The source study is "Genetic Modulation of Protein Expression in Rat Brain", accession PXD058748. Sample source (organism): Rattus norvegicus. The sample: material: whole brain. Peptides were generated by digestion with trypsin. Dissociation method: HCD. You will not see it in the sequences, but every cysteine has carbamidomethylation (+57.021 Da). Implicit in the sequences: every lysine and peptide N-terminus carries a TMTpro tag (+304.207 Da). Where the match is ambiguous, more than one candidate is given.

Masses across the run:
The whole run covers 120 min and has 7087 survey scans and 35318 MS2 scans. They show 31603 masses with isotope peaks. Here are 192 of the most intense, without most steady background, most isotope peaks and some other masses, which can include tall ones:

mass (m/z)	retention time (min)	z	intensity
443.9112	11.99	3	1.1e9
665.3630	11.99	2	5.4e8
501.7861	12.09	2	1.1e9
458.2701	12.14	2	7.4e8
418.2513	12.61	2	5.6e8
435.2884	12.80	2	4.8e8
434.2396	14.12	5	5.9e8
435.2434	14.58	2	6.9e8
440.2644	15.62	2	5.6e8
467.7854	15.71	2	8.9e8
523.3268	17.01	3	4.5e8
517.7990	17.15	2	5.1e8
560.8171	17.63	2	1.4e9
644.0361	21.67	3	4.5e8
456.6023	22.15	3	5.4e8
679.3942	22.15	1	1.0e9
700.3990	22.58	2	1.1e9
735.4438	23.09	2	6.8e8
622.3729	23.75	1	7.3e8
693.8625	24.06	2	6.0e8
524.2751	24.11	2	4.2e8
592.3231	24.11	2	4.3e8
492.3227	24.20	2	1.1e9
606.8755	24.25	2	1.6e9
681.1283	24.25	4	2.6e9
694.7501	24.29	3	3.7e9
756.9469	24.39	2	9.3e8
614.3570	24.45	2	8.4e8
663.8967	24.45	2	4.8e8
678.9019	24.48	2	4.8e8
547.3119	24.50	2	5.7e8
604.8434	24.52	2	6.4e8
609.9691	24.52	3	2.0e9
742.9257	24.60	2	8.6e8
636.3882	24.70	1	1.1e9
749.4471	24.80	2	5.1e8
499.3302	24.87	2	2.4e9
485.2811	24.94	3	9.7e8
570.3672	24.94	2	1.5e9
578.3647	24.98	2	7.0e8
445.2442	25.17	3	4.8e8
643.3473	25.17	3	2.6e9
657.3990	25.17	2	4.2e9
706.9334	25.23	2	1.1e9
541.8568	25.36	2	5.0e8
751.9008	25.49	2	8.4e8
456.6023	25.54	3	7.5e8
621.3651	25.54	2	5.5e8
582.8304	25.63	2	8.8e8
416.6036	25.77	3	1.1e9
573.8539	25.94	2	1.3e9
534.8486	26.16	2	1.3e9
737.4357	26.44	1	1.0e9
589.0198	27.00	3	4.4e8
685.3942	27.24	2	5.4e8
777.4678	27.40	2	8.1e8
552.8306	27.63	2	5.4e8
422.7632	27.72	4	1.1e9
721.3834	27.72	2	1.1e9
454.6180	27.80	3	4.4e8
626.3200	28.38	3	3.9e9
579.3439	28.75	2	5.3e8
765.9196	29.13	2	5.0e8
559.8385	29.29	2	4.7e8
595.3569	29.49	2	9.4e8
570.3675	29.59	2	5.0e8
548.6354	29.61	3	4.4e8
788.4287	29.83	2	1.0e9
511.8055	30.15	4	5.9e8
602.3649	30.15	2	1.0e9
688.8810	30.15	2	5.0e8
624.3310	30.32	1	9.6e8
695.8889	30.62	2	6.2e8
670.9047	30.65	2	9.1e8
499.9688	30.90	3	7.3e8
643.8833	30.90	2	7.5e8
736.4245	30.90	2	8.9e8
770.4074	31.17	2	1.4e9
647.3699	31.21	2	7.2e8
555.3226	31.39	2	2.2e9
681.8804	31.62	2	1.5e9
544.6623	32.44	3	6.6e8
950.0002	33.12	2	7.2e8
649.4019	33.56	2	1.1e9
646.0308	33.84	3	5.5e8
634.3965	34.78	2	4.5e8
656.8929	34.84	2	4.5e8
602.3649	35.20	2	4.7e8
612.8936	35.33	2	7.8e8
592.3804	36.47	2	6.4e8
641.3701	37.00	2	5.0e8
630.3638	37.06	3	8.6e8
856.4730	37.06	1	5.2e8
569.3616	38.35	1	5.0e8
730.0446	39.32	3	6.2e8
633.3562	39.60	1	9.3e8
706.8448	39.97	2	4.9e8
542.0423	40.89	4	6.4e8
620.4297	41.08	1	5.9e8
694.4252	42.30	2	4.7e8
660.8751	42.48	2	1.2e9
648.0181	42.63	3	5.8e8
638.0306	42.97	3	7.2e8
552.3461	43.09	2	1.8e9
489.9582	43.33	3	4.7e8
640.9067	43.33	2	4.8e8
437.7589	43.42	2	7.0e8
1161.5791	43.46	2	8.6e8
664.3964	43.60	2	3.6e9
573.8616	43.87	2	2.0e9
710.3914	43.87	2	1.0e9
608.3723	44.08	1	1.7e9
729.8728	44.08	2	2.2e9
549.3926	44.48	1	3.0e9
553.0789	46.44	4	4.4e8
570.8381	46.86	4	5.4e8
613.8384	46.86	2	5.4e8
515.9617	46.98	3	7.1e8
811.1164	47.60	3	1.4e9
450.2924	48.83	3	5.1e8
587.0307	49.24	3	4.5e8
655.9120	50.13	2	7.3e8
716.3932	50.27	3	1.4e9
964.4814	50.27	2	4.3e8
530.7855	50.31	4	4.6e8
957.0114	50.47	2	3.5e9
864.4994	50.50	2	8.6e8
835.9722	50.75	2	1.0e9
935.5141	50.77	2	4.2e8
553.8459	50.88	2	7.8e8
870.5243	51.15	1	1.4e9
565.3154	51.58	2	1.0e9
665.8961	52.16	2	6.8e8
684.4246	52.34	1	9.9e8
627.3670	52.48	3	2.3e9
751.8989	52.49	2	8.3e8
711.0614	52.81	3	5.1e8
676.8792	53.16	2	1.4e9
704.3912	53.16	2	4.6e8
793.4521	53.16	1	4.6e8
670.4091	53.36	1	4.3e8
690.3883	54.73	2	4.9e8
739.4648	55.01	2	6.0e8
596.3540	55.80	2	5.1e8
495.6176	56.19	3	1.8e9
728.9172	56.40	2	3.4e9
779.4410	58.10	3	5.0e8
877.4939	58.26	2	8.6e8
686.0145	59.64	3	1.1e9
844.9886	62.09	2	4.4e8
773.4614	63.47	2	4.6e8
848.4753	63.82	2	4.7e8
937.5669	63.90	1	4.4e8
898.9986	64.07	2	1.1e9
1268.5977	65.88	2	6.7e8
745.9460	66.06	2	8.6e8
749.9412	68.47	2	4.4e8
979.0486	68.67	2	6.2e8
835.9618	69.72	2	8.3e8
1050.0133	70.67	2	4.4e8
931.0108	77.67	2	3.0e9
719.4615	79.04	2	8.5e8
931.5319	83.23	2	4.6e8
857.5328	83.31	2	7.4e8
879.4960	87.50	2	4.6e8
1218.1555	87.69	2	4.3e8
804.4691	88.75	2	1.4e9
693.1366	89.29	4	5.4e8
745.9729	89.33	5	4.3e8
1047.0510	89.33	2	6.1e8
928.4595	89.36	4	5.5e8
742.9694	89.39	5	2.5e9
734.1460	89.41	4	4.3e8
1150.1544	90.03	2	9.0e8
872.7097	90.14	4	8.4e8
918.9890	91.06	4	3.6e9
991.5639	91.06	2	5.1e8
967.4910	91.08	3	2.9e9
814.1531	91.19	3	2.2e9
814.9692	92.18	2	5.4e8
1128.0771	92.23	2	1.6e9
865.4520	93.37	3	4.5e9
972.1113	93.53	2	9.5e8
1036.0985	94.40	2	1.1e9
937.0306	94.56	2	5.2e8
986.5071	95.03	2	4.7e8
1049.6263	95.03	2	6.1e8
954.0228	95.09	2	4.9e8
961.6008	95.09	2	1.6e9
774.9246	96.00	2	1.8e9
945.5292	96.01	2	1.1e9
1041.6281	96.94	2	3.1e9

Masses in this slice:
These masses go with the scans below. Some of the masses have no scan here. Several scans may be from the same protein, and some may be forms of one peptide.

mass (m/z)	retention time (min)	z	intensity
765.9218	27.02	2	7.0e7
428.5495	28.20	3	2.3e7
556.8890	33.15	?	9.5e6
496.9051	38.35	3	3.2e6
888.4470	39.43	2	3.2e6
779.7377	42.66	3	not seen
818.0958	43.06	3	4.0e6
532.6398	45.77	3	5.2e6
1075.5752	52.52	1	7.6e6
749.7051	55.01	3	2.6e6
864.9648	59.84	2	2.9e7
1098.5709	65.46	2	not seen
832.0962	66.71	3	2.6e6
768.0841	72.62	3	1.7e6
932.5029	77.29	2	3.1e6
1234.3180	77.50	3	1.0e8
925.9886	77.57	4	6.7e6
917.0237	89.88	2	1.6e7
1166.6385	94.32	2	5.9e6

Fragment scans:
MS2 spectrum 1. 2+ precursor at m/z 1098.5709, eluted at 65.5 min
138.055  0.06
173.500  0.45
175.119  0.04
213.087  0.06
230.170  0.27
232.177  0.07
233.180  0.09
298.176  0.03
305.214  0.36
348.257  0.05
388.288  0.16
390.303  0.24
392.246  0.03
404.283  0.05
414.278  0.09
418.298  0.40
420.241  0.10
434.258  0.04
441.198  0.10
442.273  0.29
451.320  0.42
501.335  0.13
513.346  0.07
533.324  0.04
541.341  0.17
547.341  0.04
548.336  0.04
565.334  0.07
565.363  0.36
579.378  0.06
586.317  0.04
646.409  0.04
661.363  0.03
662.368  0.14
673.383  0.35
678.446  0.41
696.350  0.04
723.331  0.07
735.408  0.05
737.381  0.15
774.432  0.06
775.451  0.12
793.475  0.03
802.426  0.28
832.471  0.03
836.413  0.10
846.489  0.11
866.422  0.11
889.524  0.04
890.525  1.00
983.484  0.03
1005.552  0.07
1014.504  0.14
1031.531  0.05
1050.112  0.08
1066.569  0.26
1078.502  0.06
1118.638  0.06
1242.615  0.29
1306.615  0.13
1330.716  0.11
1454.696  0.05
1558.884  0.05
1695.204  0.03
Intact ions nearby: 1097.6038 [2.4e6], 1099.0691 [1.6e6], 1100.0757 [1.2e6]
Possible identities:
#1 LM(+15.99)GDEPDLDPDINK (prob. 99%)
From: ubiquitinyl hydrolase 1 (Usp9x, A0A0G2K2C7)
Explained peaks: 213.087 is PD internal | 305.214 is cleaved tag | 390.303 is a1 | 418.298 is b1 | 441.198 is PDLD internal | 451.320 is y1 | 501.335 is b2-CH4SO | 548.336 is y2-NH3 | 565.334 is b2 | 565.363 is y2 | 673.383 is b4-CH4SO | 678.446 is y3 | 737.381 is b4 | 793.475 is y4 | 802.426 is b5-CH4SO | 866.422 is b5 | 890.525 is y5 | 1005.552 is y6 | 1014.504 is b7-CH4SO | 1066.569 is p-CH4SO^2 | 1078.502 is b7 | 1118.638 is y7 | 1242.615 is b9-CH4SO | 1306.615 is b9 | 1330.716 is y9 | 1454.696 is b11-CH4SO

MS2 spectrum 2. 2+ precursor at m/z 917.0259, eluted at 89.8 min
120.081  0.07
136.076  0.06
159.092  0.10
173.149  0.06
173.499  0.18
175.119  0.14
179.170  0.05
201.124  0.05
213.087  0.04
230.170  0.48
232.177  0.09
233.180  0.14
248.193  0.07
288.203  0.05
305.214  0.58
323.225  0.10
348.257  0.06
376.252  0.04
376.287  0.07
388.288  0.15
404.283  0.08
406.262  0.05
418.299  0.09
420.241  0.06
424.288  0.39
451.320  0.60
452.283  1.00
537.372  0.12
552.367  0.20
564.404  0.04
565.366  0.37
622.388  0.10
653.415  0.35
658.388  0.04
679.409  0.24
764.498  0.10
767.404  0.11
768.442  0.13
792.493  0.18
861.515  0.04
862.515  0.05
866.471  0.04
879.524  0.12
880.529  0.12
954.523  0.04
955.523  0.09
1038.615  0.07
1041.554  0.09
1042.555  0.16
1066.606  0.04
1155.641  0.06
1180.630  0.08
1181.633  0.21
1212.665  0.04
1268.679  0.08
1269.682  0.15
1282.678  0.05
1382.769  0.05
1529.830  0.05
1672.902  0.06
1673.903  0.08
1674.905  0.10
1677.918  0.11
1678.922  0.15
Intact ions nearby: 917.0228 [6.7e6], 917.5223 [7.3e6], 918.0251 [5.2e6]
Possible identities:
#1 FIGGLSWDTTK (prob. 99%)
From: Heterogeneous nuclear ribonucleoprotein D0 (Hnrnpd, Q9JJ54)
Explained peaks: 120.081 is immonium F | 159.092 is immonium W | 201.124 is LS internal | 305.214 is cleaved tag | 424.288 is a1 | 451.320 is y1 | 452.283 is b1 | 537.372 is a2 | 552.367 is y2 | 565.366 is b2 | 622.388 is b3 | 653.415 is y3 | 679.409 is b4 | 764.498 is a5 | 768.442 is y4 | 792.493 is b5 | 861.515 is b6-H2O | 862.515 is b6-H2O M+1 | 879.524 is b6 | 880.529 is b6 M+1 | 954.523 is y5 | 1041.554 is y6 | 1180.630 is b8 | 1268.679 is y9

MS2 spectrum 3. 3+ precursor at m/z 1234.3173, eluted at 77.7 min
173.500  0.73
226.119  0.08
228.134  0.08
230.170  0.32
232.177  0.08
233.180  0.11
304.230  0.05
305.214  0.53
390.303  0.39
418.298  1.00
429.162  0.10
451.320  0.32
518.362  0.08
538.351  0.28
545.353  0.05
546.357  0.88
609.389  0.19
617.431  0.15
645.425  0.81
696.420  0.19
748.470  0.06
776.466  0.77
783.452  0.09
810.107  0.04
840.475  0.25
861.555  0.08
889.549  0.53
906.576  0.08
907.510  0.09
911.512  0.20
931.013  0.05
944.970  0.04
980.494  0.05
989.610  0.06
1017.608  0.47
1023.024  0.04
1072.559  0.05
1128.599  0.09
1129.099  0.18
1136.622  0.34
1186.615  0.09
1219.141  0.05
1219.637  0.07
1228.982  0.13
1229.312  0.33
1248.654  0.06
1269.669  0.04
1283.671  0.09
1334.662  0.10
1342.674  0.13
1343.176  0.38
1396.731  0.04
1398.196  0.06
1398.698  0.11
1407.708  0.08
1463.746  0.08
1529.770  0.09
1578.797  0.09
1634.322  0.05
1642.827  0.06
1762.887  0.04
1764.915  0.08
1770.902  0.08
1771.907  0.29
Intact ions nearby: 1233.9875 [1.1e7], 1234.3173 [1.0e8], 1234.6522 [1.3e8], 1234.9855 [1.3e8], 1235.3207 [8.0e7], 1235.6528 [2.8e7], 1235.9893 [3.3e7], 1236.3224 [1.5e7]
Possible identities:
#1 LQVMIQPSEDIVRPENGPEQPQAGSSASK (prob. 99%)
From: Sodium- and chloride-dependent GABA transporter 1 (Slc6a1, P23978)
Explained peaks: 226.119 is QP internal | 228.134 is QV internal | 305.214 is cleaved tag | 390.303 is a1 | 418.298 is b1 | 429.162 is PSED internal | 451.320 is y1 | 518.362 is a2 | 538.351 is y2 | 546.357 is b2 | 609.389 is y3 | 617.431 is a3 | 645.425 is b3 | 696.420 is y4 | 748.470 is a4 | 776.466 is b4 | 783.452 is y5 | 840.475 is y6 | 861.555 is a5 | 889.549 is b5 | 907.510 is b13^2 | 911.512 is y7 | 989.610 is a6 | 1017.608 is b6 | 1128.599 is y19^2 | 1129.099 is y19^2 M+1 | 1136.622 is y9 | 1219.141 is b19^2 | 1219.637 is b19^2 M+1 | 1342.674 is y23^2 | 1343.176 is y23^2 M+1 | 1398.196 is y24-NH3^2 | 1398.698 is y24-NH3^2 M+1

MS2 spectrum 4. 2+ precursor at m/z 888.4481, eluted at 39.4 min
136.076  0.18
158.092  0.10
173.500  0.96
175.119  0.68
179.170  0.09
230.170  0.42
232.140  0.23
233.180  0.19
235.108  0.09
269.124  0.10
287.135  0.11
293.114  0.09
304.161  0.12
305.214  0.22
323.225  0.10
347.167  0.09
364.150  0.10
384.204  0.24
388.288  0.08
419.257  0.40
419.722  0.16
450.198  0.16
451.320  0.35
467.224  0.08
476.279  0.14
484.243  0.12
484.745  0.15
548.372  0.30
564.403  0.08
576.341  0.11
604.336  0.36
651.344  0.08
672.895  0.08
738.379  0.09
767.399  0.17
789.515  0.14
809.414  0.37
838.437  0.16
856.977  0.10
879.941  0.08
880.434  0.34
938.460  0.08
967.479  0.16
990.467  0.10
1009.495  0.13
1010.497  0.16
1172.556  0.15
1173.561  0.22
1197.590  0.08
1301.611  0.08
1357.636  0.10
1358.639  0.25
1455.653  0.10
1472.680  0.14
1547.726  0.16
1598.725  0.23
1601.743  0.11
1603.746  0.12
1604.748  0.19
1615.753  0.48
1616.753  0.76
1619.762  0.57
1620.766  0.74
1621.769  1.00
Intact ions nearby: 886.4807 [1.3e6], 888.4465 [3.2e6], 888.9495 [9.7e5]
Possible identities:
#1 NGQYAEASALYER (prob. 99%)
From: a variant or close relative of Mitochondrial import receptor subunit TOM34 (Tomm34, Q3KRD5)
Explained peaks: 136.076 is immonium Y | 158.092 is y1-NH3 | 175.119 is y1 | 287.135 is y2-NH3 | 304.161 is y2 | 305.214 is cleaved tag | 364.150 is YAE internal | 419.257 is b1 | 450.198 is y3-NH3 | 467.224 is y3 | 476.279 is b2 | 576.341 is a3 | 604.336 is b3 | 651.344 is y5 | 738.379 is y6 | 767.399 is b4 | 809.414 is y7 | 838.437 is b5 | 879.941 is p-NH3^2 | 938.460 is y8 | 967.479 is b6 | 1009.495 is y9 | 1010.497 is y9 M+1 | 1172.556 is y10 | 1173.561 is y10 M+1 | 1357.636 is y12

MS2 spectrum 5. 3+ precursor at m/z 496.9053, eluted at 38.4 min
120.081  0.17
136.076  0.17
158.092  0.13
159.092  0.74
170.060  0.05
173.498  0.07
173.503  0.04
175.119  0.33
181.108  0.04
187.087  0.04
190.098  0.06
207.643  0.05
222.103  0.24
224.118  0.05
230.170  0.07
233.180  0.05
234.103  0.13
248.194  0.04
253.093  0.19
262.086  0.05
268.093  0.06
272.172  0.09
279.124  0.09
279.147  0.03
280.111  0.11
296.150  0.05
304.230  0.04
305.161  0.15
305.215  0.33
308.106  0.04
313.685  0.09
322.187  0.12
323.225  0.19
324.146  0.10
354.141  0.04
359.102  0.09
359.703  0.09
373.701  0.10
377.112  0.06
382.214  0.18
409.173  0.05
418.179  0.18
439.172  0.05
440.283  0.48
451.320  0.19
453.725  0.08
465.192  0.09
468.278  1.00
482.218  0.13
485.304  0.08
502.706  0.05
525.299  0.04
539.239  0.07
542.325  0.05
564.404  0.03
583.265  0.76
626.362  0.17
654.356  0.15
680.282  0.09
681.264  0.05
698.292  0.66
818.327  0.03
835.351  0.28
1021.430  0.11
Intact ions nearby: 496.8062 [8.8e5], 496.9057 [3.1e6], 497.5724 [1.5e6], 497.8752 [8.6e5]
Possible identities:
#1 YWHDTCFR (prob. 99%)
From: Four and a half LIM domains protein 1 (Fhl1, Q9WUH4)
Explained peaks: 120.081 is immonium F | 136.076 is immonium Y | 158.092 is y1-NH3 | 159.092 is immonium W | 175.119 is y1 | 253.093 is HD internal | 262.086 is TC internal | 279.124 is y6^3 | 280.111 is CF-CO internal | 296.150 is WH-CO internal | 305.161 is y2-NH3 | 305.215 is cleaved tag | 308.106 is CF internal | 322.187 is y2 | 324.146 is WH internal | 354.141 is HDT internal | 359.102 is DTC-H2O internal | 377.112 is DTC internal | 409.173 is y6-H2O^2 | 418.179 is y6^2 | 439.172 is WHD internal | 440.283 is a1 | 453.725 is b4^2 | 465.192 is y3-NH3 | 468.278 is b1 | 482.218 is y3 | 502.706 is y7-NH3^2 | 583.265 is y4 | 626.362 is a2 | 654.356 is b2 | 680.282 is y5-H2O | 681.264 is y5-NH3 | 698.292 is y5 | 818.327 is y6-NH3 | 835.351 is y6 | 1021.430 is y7

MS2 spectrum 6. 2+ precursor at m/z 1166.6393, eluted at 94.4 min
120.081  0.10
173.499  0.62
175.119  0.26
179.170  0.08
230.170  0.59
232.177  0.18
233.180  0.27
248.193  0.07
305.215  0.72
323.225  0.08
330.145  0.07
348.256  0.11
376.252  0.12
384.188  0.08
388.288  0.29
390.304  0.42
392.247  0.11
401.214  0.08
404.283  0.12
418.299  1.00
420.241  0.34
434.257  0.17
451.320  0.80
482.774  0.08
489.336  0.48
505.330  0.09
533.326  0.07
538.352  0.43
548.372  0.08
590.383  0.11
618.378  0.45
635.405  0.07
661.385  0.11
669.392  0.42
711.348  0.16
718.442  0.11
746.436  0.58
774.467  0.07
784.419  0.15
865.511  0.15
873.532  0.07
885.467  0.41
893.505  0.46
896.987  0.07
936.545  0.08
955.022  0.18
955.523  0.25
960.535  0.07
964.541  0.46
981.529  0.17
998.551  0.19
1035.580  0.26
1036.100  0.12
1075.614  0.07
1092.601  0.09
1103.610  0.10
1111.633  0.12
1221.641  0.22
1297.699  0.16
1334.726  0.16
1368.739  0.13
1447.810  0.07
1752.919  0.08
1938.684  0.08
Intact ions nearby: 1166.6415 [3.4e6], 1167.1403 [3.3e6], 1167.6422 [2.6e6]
Possible identities:
#1 LAEQFAAGEIITDMSK (prob. 99%)
From: non-specific serine/threonine protein kinase (Vrk1, A0A8I5XW39)
Explained peaks: 120.081 is immonium F | 305.215 is cleaved tag | 390.304 is a1 | 418.299 is b1 | 451.320 is y1 | 489.336 is b2 | 538.352 is y2 | 590.383 is a3 | 618.378 is b3 | 669.392 is y3 | 718.442 is a4 | 746.436 is b4 | 784.419 is y4 | 865.511 is a5 | 885.467 is y5 | 893.505 is b5 | 936.545 is a6 | 964.541 is b6 | 981.529 is y6-NH3 | 998.551 is y6 | 1035.580 is b7 | 1092.601 is b8 | 1111.633 is y7 | 1221.641 is b9 | 1297.699 is y9 | 1334.726 is b10 | 1368.739 is y10 | 1447.810 is b11

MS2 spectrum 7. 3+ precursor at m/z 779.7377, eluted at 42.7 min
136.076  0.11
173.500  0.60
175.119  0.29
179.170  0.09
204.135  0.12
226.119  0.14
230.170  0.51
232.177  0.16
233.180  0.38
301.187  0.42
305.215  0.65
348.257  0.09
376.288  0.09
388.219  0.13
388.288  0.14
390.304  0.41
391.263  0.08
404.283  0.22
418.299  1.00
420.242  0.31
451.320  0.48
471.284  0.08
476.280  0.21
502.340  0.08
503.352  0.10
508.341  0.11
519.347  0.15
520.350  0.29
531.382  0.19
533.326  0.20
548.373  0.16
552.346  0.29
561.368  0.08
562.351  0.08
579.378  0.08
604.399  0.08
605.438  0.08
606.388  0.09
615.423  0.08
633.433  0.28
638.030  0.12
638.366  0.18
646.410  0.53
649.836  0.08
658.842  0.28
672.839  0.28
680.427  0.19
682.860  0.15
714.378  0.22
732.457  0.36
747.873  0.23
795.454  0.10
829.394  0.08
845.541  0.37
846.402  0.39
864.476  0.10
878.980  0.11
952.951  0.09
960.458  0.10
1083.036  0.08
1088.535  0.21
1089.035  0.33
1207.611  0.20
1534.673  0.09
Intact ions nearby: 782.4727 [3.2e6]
Possible identities:
#1 ILDYSCSQDRDTQK (prob. 99%)
From: ubiquitinyl hydrolase 1 (Usp9x, A0A0G2K2C7)
Explained peaks: 136.076 is immonium Y | 305.215 is cleaved tag | 390.304 is a1 | 418.299 is b1 | 451.320 is y1 | 476.280 is y5^2 | 531.382 is b2 | 561.368 is y2-H2O | 562.351 is y2-NH3 | 579.378 is y2 | 646.410 is b3 | 680.427 is y3 | 795.454 is y4 | 829.394 is b11^2 | 846.402 is y11^2 | 960.458 is y13^2

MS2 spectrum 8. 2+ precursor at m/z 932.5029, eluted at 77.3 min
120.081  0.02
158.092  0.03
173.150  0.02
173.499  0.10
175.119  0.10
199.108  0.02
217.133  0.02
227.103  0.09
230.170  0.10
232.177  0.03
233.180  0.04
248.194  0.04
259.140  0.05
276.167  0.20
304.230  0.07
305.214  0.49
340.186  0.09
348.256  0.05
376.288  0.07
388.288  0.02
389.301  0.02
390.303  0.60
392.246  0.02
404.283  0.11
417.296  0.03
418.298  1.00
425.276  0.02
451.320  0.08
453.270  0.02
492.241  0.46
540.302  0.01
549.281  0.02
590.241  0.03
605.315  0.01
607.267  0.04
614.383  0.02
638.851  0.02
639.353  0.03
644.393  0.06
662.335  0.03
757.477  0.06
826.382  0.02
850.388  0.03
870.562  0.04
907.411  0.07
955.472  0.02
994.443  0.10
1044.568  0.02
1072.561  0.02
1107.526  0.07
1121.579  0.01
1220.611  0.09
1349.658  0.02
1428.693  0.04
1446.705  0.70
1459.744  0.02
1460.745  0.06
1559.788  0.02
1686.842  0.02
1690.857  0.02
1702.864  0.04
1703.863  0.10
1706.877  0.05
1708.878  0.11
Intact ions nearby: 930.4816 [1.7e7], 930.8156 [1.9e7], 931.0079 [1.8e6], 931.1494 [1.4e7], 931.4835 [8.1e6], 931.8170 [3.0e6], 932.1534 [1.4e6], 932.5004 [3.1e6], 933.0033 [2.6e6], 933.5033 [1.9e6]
Possible identities:
#1 IPELLSGGSVDSETR (prob. 99%)
From: Serpin family B member 9 (Serpinb9, A0A8I6A0T8)
Explained peaks: 158.092 is y1-NH3 | 175.119 is y1 | 199.108 is PE-CO internal | 227.103 is PE internal | 259.140 is y2-NH3 | 276.167 is y2 | 305.214 is cleaved tag | 340.186 is PEL internal | 390.303 is a1 | 418.298 is b1 | 453.270 is PELL internal | 492.241 is y4 | 540.302 is PELLS internal | 590.241 is y5-NH3 | 607.267 is y5 | 644.393 is b3 | 757.477 is b4 | 850.388 is y8 | 870.562 is b5 | 907.411 is y9 | 994.443 is y10 | 1107.526 is y11 | 1220.611 is y12 | 1349.658 is y13 | 1428.693 is y14-H2O | 1446.705 is y14

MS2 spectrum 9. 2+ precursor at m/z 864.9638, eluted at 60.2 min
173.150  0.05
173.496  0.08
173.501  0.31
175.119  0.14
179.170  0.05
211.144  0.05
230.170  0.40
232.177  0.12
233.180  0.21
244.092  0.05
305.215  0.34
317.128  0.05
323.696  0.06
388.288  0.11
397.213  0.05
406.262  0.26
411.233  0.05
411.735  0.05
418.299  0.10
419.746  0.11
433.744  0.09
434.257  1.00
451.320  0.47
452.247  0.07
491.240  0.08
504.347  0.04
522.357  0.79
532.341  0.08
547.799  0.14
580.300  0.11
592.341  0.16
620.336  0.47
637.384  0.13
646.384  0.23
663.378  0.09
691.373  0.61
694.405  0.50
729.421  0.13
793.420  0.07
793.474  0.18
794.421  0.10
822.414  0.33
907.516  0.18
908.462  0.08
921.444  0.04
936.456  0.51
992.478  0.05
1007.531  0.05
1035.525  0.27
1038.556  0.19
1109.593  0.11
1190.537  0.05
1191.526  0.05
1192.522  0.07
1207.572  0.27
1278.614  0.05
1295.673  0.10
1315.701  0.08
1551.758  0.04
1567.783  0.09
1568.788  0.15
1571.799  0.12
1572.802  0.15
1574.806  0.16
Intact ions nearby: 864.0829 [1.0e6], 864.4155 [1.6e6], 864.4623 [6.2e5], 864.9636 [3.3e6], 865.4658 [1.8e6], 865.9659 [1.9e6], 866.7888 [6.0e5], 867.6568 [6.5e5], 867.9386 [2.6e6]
Possible identities:
#1 EWAMNVGDAK (prob. 99%)
From: Catechol O-methyltransferase (Comt, P22734)
Explained peaks: 244.092 is GDA internal | 305.215 is cleaved tag | 317.128 is AMN internal | 406.262 is a1 | 434.257 is b1 | 451.320 is y1 | 504.347 is y2-H2O | 522.357 is y2 | 592.341 is a2 | 620.336 is b2 | 637.384 is y3 | 663.378 is a3 | 691.373 is b3 | 694.405 is y4 | 793.474 is y5 | 794.421 is a4 | 822.414 is b4 | 907.516 is y6 | 908.462 is a5 | 936.456 is b5 | 1007.531 is a6 | 1035.525 is b6 | 1038.556 is y7 | 1109.593 is y8 | 1190.537 is b8-NH3 | 1207.572 is b8 | 1278.614 is b9 | 1295.673 is y9

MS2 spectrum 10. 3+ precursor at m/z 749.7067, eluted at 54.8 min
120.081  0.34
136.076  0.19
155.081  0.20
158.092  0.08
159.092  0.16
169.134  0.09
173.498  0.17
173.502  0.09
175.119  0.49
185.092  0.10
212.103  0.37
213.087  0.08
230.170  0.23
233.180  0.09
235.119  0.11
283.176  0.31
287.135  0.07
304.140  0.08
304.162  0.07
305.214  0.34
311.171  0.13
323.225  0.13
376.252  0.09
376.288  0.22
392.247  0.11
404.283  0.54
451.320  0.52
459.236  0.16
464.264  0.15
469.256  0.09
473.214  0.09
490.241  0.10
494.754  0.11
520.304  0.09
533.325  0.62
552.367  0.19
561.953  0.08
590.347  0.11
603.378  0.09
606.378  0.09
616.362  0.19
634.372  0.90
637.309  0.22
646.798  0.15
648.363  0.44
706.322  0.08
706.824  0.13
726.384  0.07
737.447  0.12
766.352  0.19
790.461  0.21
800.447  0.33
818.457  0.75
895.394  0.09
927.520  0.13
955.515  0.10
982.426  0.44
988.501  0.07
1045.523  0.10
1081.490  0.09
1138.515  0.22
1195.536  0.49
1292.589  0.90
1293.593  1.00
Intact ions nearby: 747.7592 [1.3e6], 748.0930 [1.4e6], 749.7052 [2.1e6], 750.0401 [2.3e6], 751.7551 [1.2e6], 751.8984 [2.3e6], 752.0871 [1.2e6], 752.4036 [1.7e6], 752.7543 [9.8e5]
Possible identities:
#1 VETPSHPGGVSEEFWER (prob. 99%)
From: RNA helicase (Dhx38, D4A321)
Explained peaks: 120.081 is immonium F | 155.081 is PG internal | 158.092 is y1-NH3 | 159.092 is immonium W | 175.119 is y1 | 185.092 is PS internal | 212.103 is PGG internal | 235.119 is HP internal | 287.135 is y2-NH3 | 304.162 is y2 | 305.214 is cleaved tag | 311.171 is PGGV internal | 376.288 is a1 | 404.283 is b1 | 469.256 is b6-H2O^2 | 473.214 is y3-NH3 | 490.241 is y3 | 533.325 is b2 | 606.378 is a3 | 616.362 is b3-H2O | 634.372 is b3 | 637.309 is y4 | 646.798 is y11^2 | 706.322 is y12-H2O^2 | 706.824 is y12-H2O^2 M+1 | 766.352 is y5 | 790.461 is a5 | 800.447 is b5-H2O | 818.457 is b5 | 895.394 is y6 | 927.520 is a6 | 955.515 is b6 | 982.426 is y7 | 1081.490 is y8 | 1138.515 is y9 | 1195.536 is y10 | 1292.589 is y11 | 1293.593 is y11 M+1

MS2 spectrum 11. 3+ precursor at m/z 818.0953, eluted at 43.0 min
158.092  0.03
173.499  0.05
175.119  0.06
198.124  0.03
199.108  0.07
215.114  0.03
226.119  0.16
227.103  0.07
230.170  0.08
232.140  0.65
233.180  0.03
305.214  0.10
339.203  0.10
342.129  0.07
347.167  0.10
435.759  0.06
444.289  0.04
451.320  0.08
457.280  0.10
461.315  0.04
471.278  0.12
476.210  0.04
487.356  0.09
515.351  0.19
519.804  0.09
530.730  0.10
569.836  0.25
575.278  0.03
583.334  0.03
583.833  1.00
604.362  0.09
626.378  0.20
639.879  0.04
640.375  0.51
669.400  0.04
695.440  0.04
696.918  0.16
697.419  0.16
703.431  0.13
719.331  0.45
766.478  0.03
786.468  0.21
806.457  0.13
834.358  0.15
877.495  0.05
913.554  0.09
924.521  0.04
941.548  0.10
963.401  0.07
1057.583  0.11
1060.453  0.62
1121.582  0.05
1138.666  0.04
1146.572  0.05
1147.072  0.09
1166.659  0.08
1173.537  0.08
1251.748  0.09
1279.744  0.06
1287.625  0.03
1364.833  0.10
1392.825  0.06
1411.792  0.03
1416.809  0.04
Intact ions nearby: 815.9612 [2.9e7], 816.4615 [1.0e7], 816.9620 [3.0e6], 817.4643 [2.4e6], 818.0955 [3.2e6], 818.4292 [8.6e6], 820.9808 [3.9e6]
Possible identities:
#1 RPQPSAPQLLPEDGSVEDGR (prob. 99%)
From: Reduced folate transporter (Slc19a1, Q62866)
Explained peaks: 158.092 is y1-NH3 | 175.119 is y1 | 198.124 is PQ-CO internal | 199.108 is PE-CO internal | 215.114 is y2-NH3 | 226.119 is PQ internal | 227.103 is PE internal | 232.140 is y2 | 305.214 is cleaved tag | 339.203 is PQL internal | 342.129 is PED internal | 347.167 is y3 | 435.759 is b5^2 | 461.315 is b1 | 471.278 is b6^2 | 476.210 is y4 | 519.804 is b7^2 | 530.730 is y10^2 | 575.278 is y5 | 583.833 is b8^2 | 640.375 is b9^2 | 669.400 is b3-NH3 | 696.918 is b10^2 | 697.419 is b10^2 M+1 | 719.331 is y7 | 834.358 is y8 | 913.554 is a6 | 924.521 is b6-NH3 | 941.548 is b6 | 963.401 is y9 | 1060.453 is y10 | 1138.666 is a8 | 1166.659 is b8 | 1173.537 is y11 | 1251.748 is a9 | 1279.744 is b9 | 1364.833 is a10 | 1392.825 is b10

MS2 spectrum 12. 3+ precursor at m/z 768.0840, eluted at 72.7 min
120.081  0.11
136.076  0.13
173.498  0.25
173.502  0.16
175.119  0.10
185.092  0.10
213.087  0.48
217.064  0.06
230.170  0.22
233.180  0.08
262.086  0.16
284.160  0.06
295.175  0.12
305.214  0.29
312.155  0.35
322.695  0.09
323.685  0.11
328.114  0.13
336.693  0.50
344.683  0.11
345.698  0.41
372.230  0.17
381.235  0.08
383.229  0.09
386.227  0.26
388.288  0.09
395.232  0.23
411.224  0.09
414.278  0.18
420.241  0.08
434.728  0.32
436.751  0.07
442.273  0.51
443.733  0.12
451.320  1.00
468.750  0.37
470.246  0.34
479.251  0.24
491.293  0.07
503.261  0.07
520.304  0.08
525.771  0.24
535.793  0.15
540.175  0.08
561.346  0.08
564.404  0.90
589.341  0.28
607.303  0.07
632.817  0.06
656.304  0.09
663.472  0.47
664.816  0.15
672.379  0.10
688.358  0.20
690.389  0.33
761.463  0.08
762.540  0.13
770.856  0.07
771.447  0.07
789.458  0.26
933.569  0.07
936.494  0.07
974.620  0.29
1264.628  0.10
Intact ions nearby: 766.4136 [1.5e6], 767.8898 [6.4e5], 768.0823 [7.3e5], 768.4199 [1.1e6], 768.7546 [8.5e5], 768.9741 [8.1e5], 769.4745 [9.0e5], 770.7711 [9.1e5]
Possible identities:
#1 HFTVM(+15.99)NYDPDVVLK (prob. 99%)
From: Tubulin tyrosine ligase like 12 (Ttll12, D4A1Q9)
Explained peaks: 120.081 is immonium F | 136.076 is immonium Y | 185.092 is DP-CO internal | 213.087 is DP internal | 262.086 is M(+15.99)N internal | 295.175 is b2^2 | 305.214 is cleaved tag | 312.155 is PDV internal | 328.114 is DPD internal | 336.693 is b3-H2O^2 | 345.698 is b3^2 | 386.227 is b4-H2O^2 | 395.232 is b4^2 | 411.224 is PDVV internal | 414.278 is a1 | 442.273 is b1 | 451.320 is y1 | 468.750 is b5^2 | 525.771 is b6^2 | 540.175 is M(+15.99)NYD internal | 561.346 is a2 | 564.404 is y2 | 589.341 is b2 | 607.303 is b7^2 | 656.304 is b8-NH3^2 | 663.472 is y3 | 664.816 is b8^2 | 672.379 is b3-H2O | 690.389 is b3 | 761.463 is a4 | 762.540 is y4 | 770.856 is b10^2 | 771.447 is b4-H2O | 789.458 is b4 | 936.494 is b5 | 974.620 is y6 | 1264.628 is b8-CH4SO

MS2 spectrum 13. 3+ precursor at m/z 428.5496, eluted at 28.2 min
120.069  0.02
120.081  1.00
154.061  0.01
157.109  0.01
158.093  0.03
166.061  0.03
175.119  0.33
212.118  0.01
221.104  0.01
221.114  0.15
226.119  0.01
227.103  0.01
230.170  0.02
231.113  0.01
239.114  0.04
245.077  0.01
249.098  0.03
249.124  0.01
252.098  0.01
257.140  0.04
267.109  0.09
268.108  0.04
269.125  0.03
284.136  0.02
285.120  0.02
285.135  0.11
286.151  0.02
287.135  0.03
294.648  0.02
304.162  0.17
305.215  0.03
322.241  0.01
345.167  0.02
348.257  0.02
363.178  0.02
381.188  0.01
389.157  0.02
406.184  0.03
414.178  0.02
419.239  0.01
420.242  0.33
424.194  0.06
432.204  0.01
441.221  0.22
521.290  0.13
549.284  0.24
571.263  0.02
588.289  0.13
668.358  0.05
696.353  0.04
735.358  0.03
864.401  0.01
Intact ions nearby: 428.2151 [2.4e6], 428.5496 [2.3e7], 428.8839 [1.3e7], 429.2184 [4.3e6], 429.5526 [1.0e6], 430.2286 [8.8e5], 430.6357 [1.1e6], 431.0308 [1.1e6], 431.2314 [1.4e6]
Possible identities:
#1 DEFFHER (prob. 99%)
From: GRIP and coiled-coil domain-containing protein 2 (Gcc2, D3ZZL9)
Explained peaks: 120.081 is immonium F | 157.109 is y1-H2O | 158.093 is y1-NH3 | 175.119 is y1 | 221.114 is y3^2 | 239.114 is HE-CO internal | 249.098 is HE-H2O internal | 257.140 is FH-CO internal | 267.109 is HE internal | 285.135 is FH internal | 286.151 is y2-H2O | 287.135 is y2-NH3 | 294.648 is y4^2 | 304.162 is y2 | 305.215 is cleaved tag | 414.178 is FHE internal | 420.242 is b1 | 424.194 is y3-NH3 | 432.204 is FFH internal | 441.221 is y3 | 521.290 is a2 | 549.284 is b2 | 571.263 is y4-NH3 | 588.289 is y4 | 668.358 is a3 | 696.353 is b3 | 735.358 is y5 | 864.401 is y6

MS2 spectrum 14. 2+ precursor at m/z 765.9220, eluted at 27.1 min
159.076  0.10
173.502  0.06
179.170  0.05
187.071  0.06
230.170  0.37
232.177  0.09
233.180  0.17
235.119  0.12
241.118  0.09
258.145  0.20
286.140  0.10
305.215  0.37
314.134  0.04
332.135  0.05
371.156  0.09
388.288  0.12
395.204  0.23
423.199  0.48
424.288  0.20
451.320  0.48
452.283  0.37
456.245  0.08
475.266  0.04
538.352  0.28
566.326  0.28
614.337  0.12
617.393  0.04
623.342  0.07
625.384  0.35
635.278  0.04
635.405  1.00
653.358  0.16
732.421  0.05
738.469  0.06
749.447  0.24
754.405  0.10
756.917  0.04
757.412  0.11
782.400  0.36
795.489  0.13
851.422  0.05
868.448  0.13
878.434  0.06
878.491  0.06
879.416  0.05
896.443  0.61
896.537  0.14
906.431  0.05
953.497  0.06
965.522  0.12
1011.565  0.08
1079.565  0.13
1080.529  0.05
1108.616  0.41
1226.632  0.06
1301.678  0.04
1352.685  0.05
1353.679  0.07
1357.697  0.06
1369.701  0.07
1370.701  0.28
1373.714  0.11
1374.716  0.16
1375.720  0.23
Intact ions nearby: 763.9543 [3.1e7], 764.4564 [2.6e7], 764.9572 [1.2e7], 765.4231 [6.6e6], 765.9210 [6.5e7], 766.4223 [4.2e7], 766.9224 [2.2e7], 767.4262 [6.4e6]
Possible identities:
#1 FNSENPSK (prob. 99%)
From: Fetuin-B (Fetub, Q9QX79)
Explained peaks: 305.215 is cleaved tag | 424.288 is a1 | 451.320 is y1 | 452.283 is b1 | 538.352 is y2 | 566.326 is b2 | 617.393 is y3-H2O | 635.405 is y3 | 653.358 is b3 | 732.421 is y4-NH3 | 749.447 is y4 | 754.405 is a4 | 756.917 is p-H2O^2 | 757.412 is p-NH3^2 | 782.400 is b4 | 868.448 is a5 | 878.434 is b5-H2O | 878.491 is y5 | 879.416 is b5-NH3 | 896.443 is b5 | 965.522 is y6 | 1079.565 is y7 | 1080.529 is b7

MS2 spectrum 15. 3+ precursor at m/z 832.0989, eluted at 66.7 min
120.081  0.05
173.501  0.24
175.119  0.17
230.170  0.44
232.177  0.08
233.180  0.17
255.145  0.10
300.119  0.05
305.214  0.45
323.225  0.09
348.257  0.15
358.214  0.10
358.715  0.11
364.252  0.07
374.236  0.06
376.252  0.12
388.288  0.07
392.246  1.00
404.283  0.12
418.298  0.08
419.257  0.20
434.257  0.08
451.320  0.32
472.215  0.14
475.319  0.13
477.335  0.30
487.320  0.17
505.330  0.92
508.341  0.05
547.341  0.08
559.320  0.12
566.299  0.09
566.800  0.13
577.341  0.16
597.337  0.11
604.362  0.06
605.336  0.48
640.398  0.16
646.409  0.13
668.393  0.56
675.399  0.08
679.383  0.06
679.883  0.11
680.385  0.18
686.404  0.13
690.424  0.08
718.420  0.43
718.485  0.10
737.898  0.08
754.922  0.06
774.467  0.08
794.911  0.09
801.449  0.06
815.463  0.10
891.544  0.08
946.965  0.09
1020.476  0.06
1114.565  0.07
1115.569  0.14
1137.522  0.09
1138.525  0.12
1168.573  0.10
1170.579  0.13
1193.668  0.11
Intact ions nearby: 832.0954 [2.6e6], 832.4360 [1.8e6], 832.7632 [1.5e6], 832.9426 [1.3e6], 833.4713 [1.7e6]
Possible identities:
#1 AVETSDDDLIPFGDRPTVSR (prob. 90%)
From: RING-type E3 ubiquitin transferase (Rc3h1, A0A8I5ZR20)
Explained peaks: 120.081 is immonium F | 175.119 is y1 | 305.214 is cleaved tag | 348.257 is a1 | 358.214 is y6^2 | 376.252 is b1 | 475.319 is b2 | 559.320 is y5 | 566.299 is y10^2 | 604.362 is b3 | 679.383 is y12^2 | 1114.565 is y10-NH3 | 1137.522 is b8 | 1138.525 is b8 M+1

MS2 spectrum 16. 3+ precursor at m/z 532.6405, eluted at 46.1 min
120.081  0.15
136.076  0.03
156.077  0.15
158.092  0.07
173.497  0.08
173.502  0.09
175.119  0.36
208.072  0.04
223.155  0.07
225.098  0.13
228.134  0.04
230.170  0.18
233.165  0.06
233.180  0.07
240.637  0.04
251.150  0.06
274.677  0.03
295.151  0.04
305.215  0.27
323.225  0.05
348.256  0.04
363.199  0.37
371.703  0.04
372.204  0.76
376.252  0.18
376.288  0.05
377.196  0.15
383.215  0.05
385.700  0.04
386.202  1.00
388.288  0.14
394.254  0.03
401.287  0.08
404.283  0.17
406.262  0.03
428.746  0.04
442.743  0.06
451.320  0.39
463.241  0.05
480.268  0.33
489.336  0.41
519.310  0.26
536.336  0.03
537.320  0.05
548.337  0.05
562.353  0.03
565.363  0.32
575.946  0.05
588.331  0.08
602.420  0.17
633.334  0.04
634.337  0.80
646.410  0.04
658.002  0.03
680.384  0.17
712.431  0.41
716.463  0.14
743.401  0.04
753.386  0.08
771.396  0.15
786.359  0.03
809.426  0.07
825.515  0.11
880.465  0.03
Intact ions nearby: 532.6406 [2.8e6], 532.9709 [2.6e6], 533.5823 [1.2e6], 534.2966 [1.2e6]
Possible identities:
#1 ALLNAESLPAHR (prob. 90%)
From: Exonuclease 3'-5' domain-containing protein 2 (Exd2, B2GUW4)
Explained peaks: 158.092 is y1-NH3 | 175.119 is y1 | 240.637 is y4^2 | 295.151 is y2-NH3 | 305.215 is cleaved tag | 348.256 is a1 | 376.252 is b1 | 383.215 is y3 | 463.241 is y4-NH3 | 480.268 is y4 | 489.336 is b2 | 602.420 is b3 | 680.384 is y6 | 716.463 is b4 | 809.426 is y7 | 880.465 is y8

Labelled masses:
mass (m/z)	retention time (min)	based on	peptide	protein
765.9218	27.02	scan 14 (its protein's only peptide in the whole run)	FNSENPSK	Fetub (rests on one peptide)
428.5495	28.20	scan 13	DEFFHER	Gcc2
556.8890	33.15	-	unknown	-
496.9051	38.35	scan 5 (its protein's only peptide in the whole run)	YWHDTCFR	Fhl1 (rests on one peptide)
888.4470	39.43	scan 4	NGQYAEASALYER	a variant or close relative of Tomm34
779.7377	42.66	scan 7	ILDYSCSQDRDTQK	Usp9x
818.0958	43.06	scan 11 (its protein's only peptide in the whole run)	RPQPSAPQLLPEDGSVEDGR	Slc19a1 (rests on one peptide)
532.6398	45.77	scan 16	ALLNAESLPAHR	Exd2
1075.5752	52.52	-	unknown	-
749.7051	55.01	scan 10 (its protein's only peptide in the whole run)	VETPSHPGGVSEEFWER	Dhx38 (rests on one peptide)
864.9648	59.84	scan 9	EWAMNVGDAK	Comt
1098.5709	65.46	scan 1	LM(+15.99)GDEPDLDPDINK	Usp9x
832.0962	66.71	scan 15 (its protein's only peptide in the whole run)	AVETSDDDLIPFGDRPTVSR	Rc3h1 (rests on one peptide)
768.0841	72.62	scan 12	HFTVM(+15.99)NYDPDVVLK	Ttll12
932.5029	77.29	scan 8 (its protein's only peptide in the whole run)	IPELLSGGSVDSETR	Serpinb9 (rests on one peptide)
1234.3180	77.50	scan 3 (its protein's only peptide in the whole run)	LQVMIQPSEDIVRPENGPEQPQAGSSASK	Slc6a1 (rests on one peptide)
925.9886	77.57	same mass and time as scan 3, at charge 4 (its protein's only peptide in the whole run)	LQVMIQPSEDIVRPENGPEQPQAGSSASK	Slc6a1 (rests on one peptide)
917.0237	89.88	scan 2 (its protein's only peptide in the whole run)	FIGGLSWDTTK	Hnrnpd (rests on one peptide)
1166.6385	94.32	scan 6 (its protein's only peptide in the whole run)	LAEQFAAGEIITDMSK	Vrk1 (rests on one peptide)

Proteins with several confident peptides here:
- Scans 1 and 7: 2 peptides of ubiquitinyl hydrolase 1 (Usp9x, A0A0G2K2C7). These scans cover residues 535-548 and 709-722 of its 2559 residues.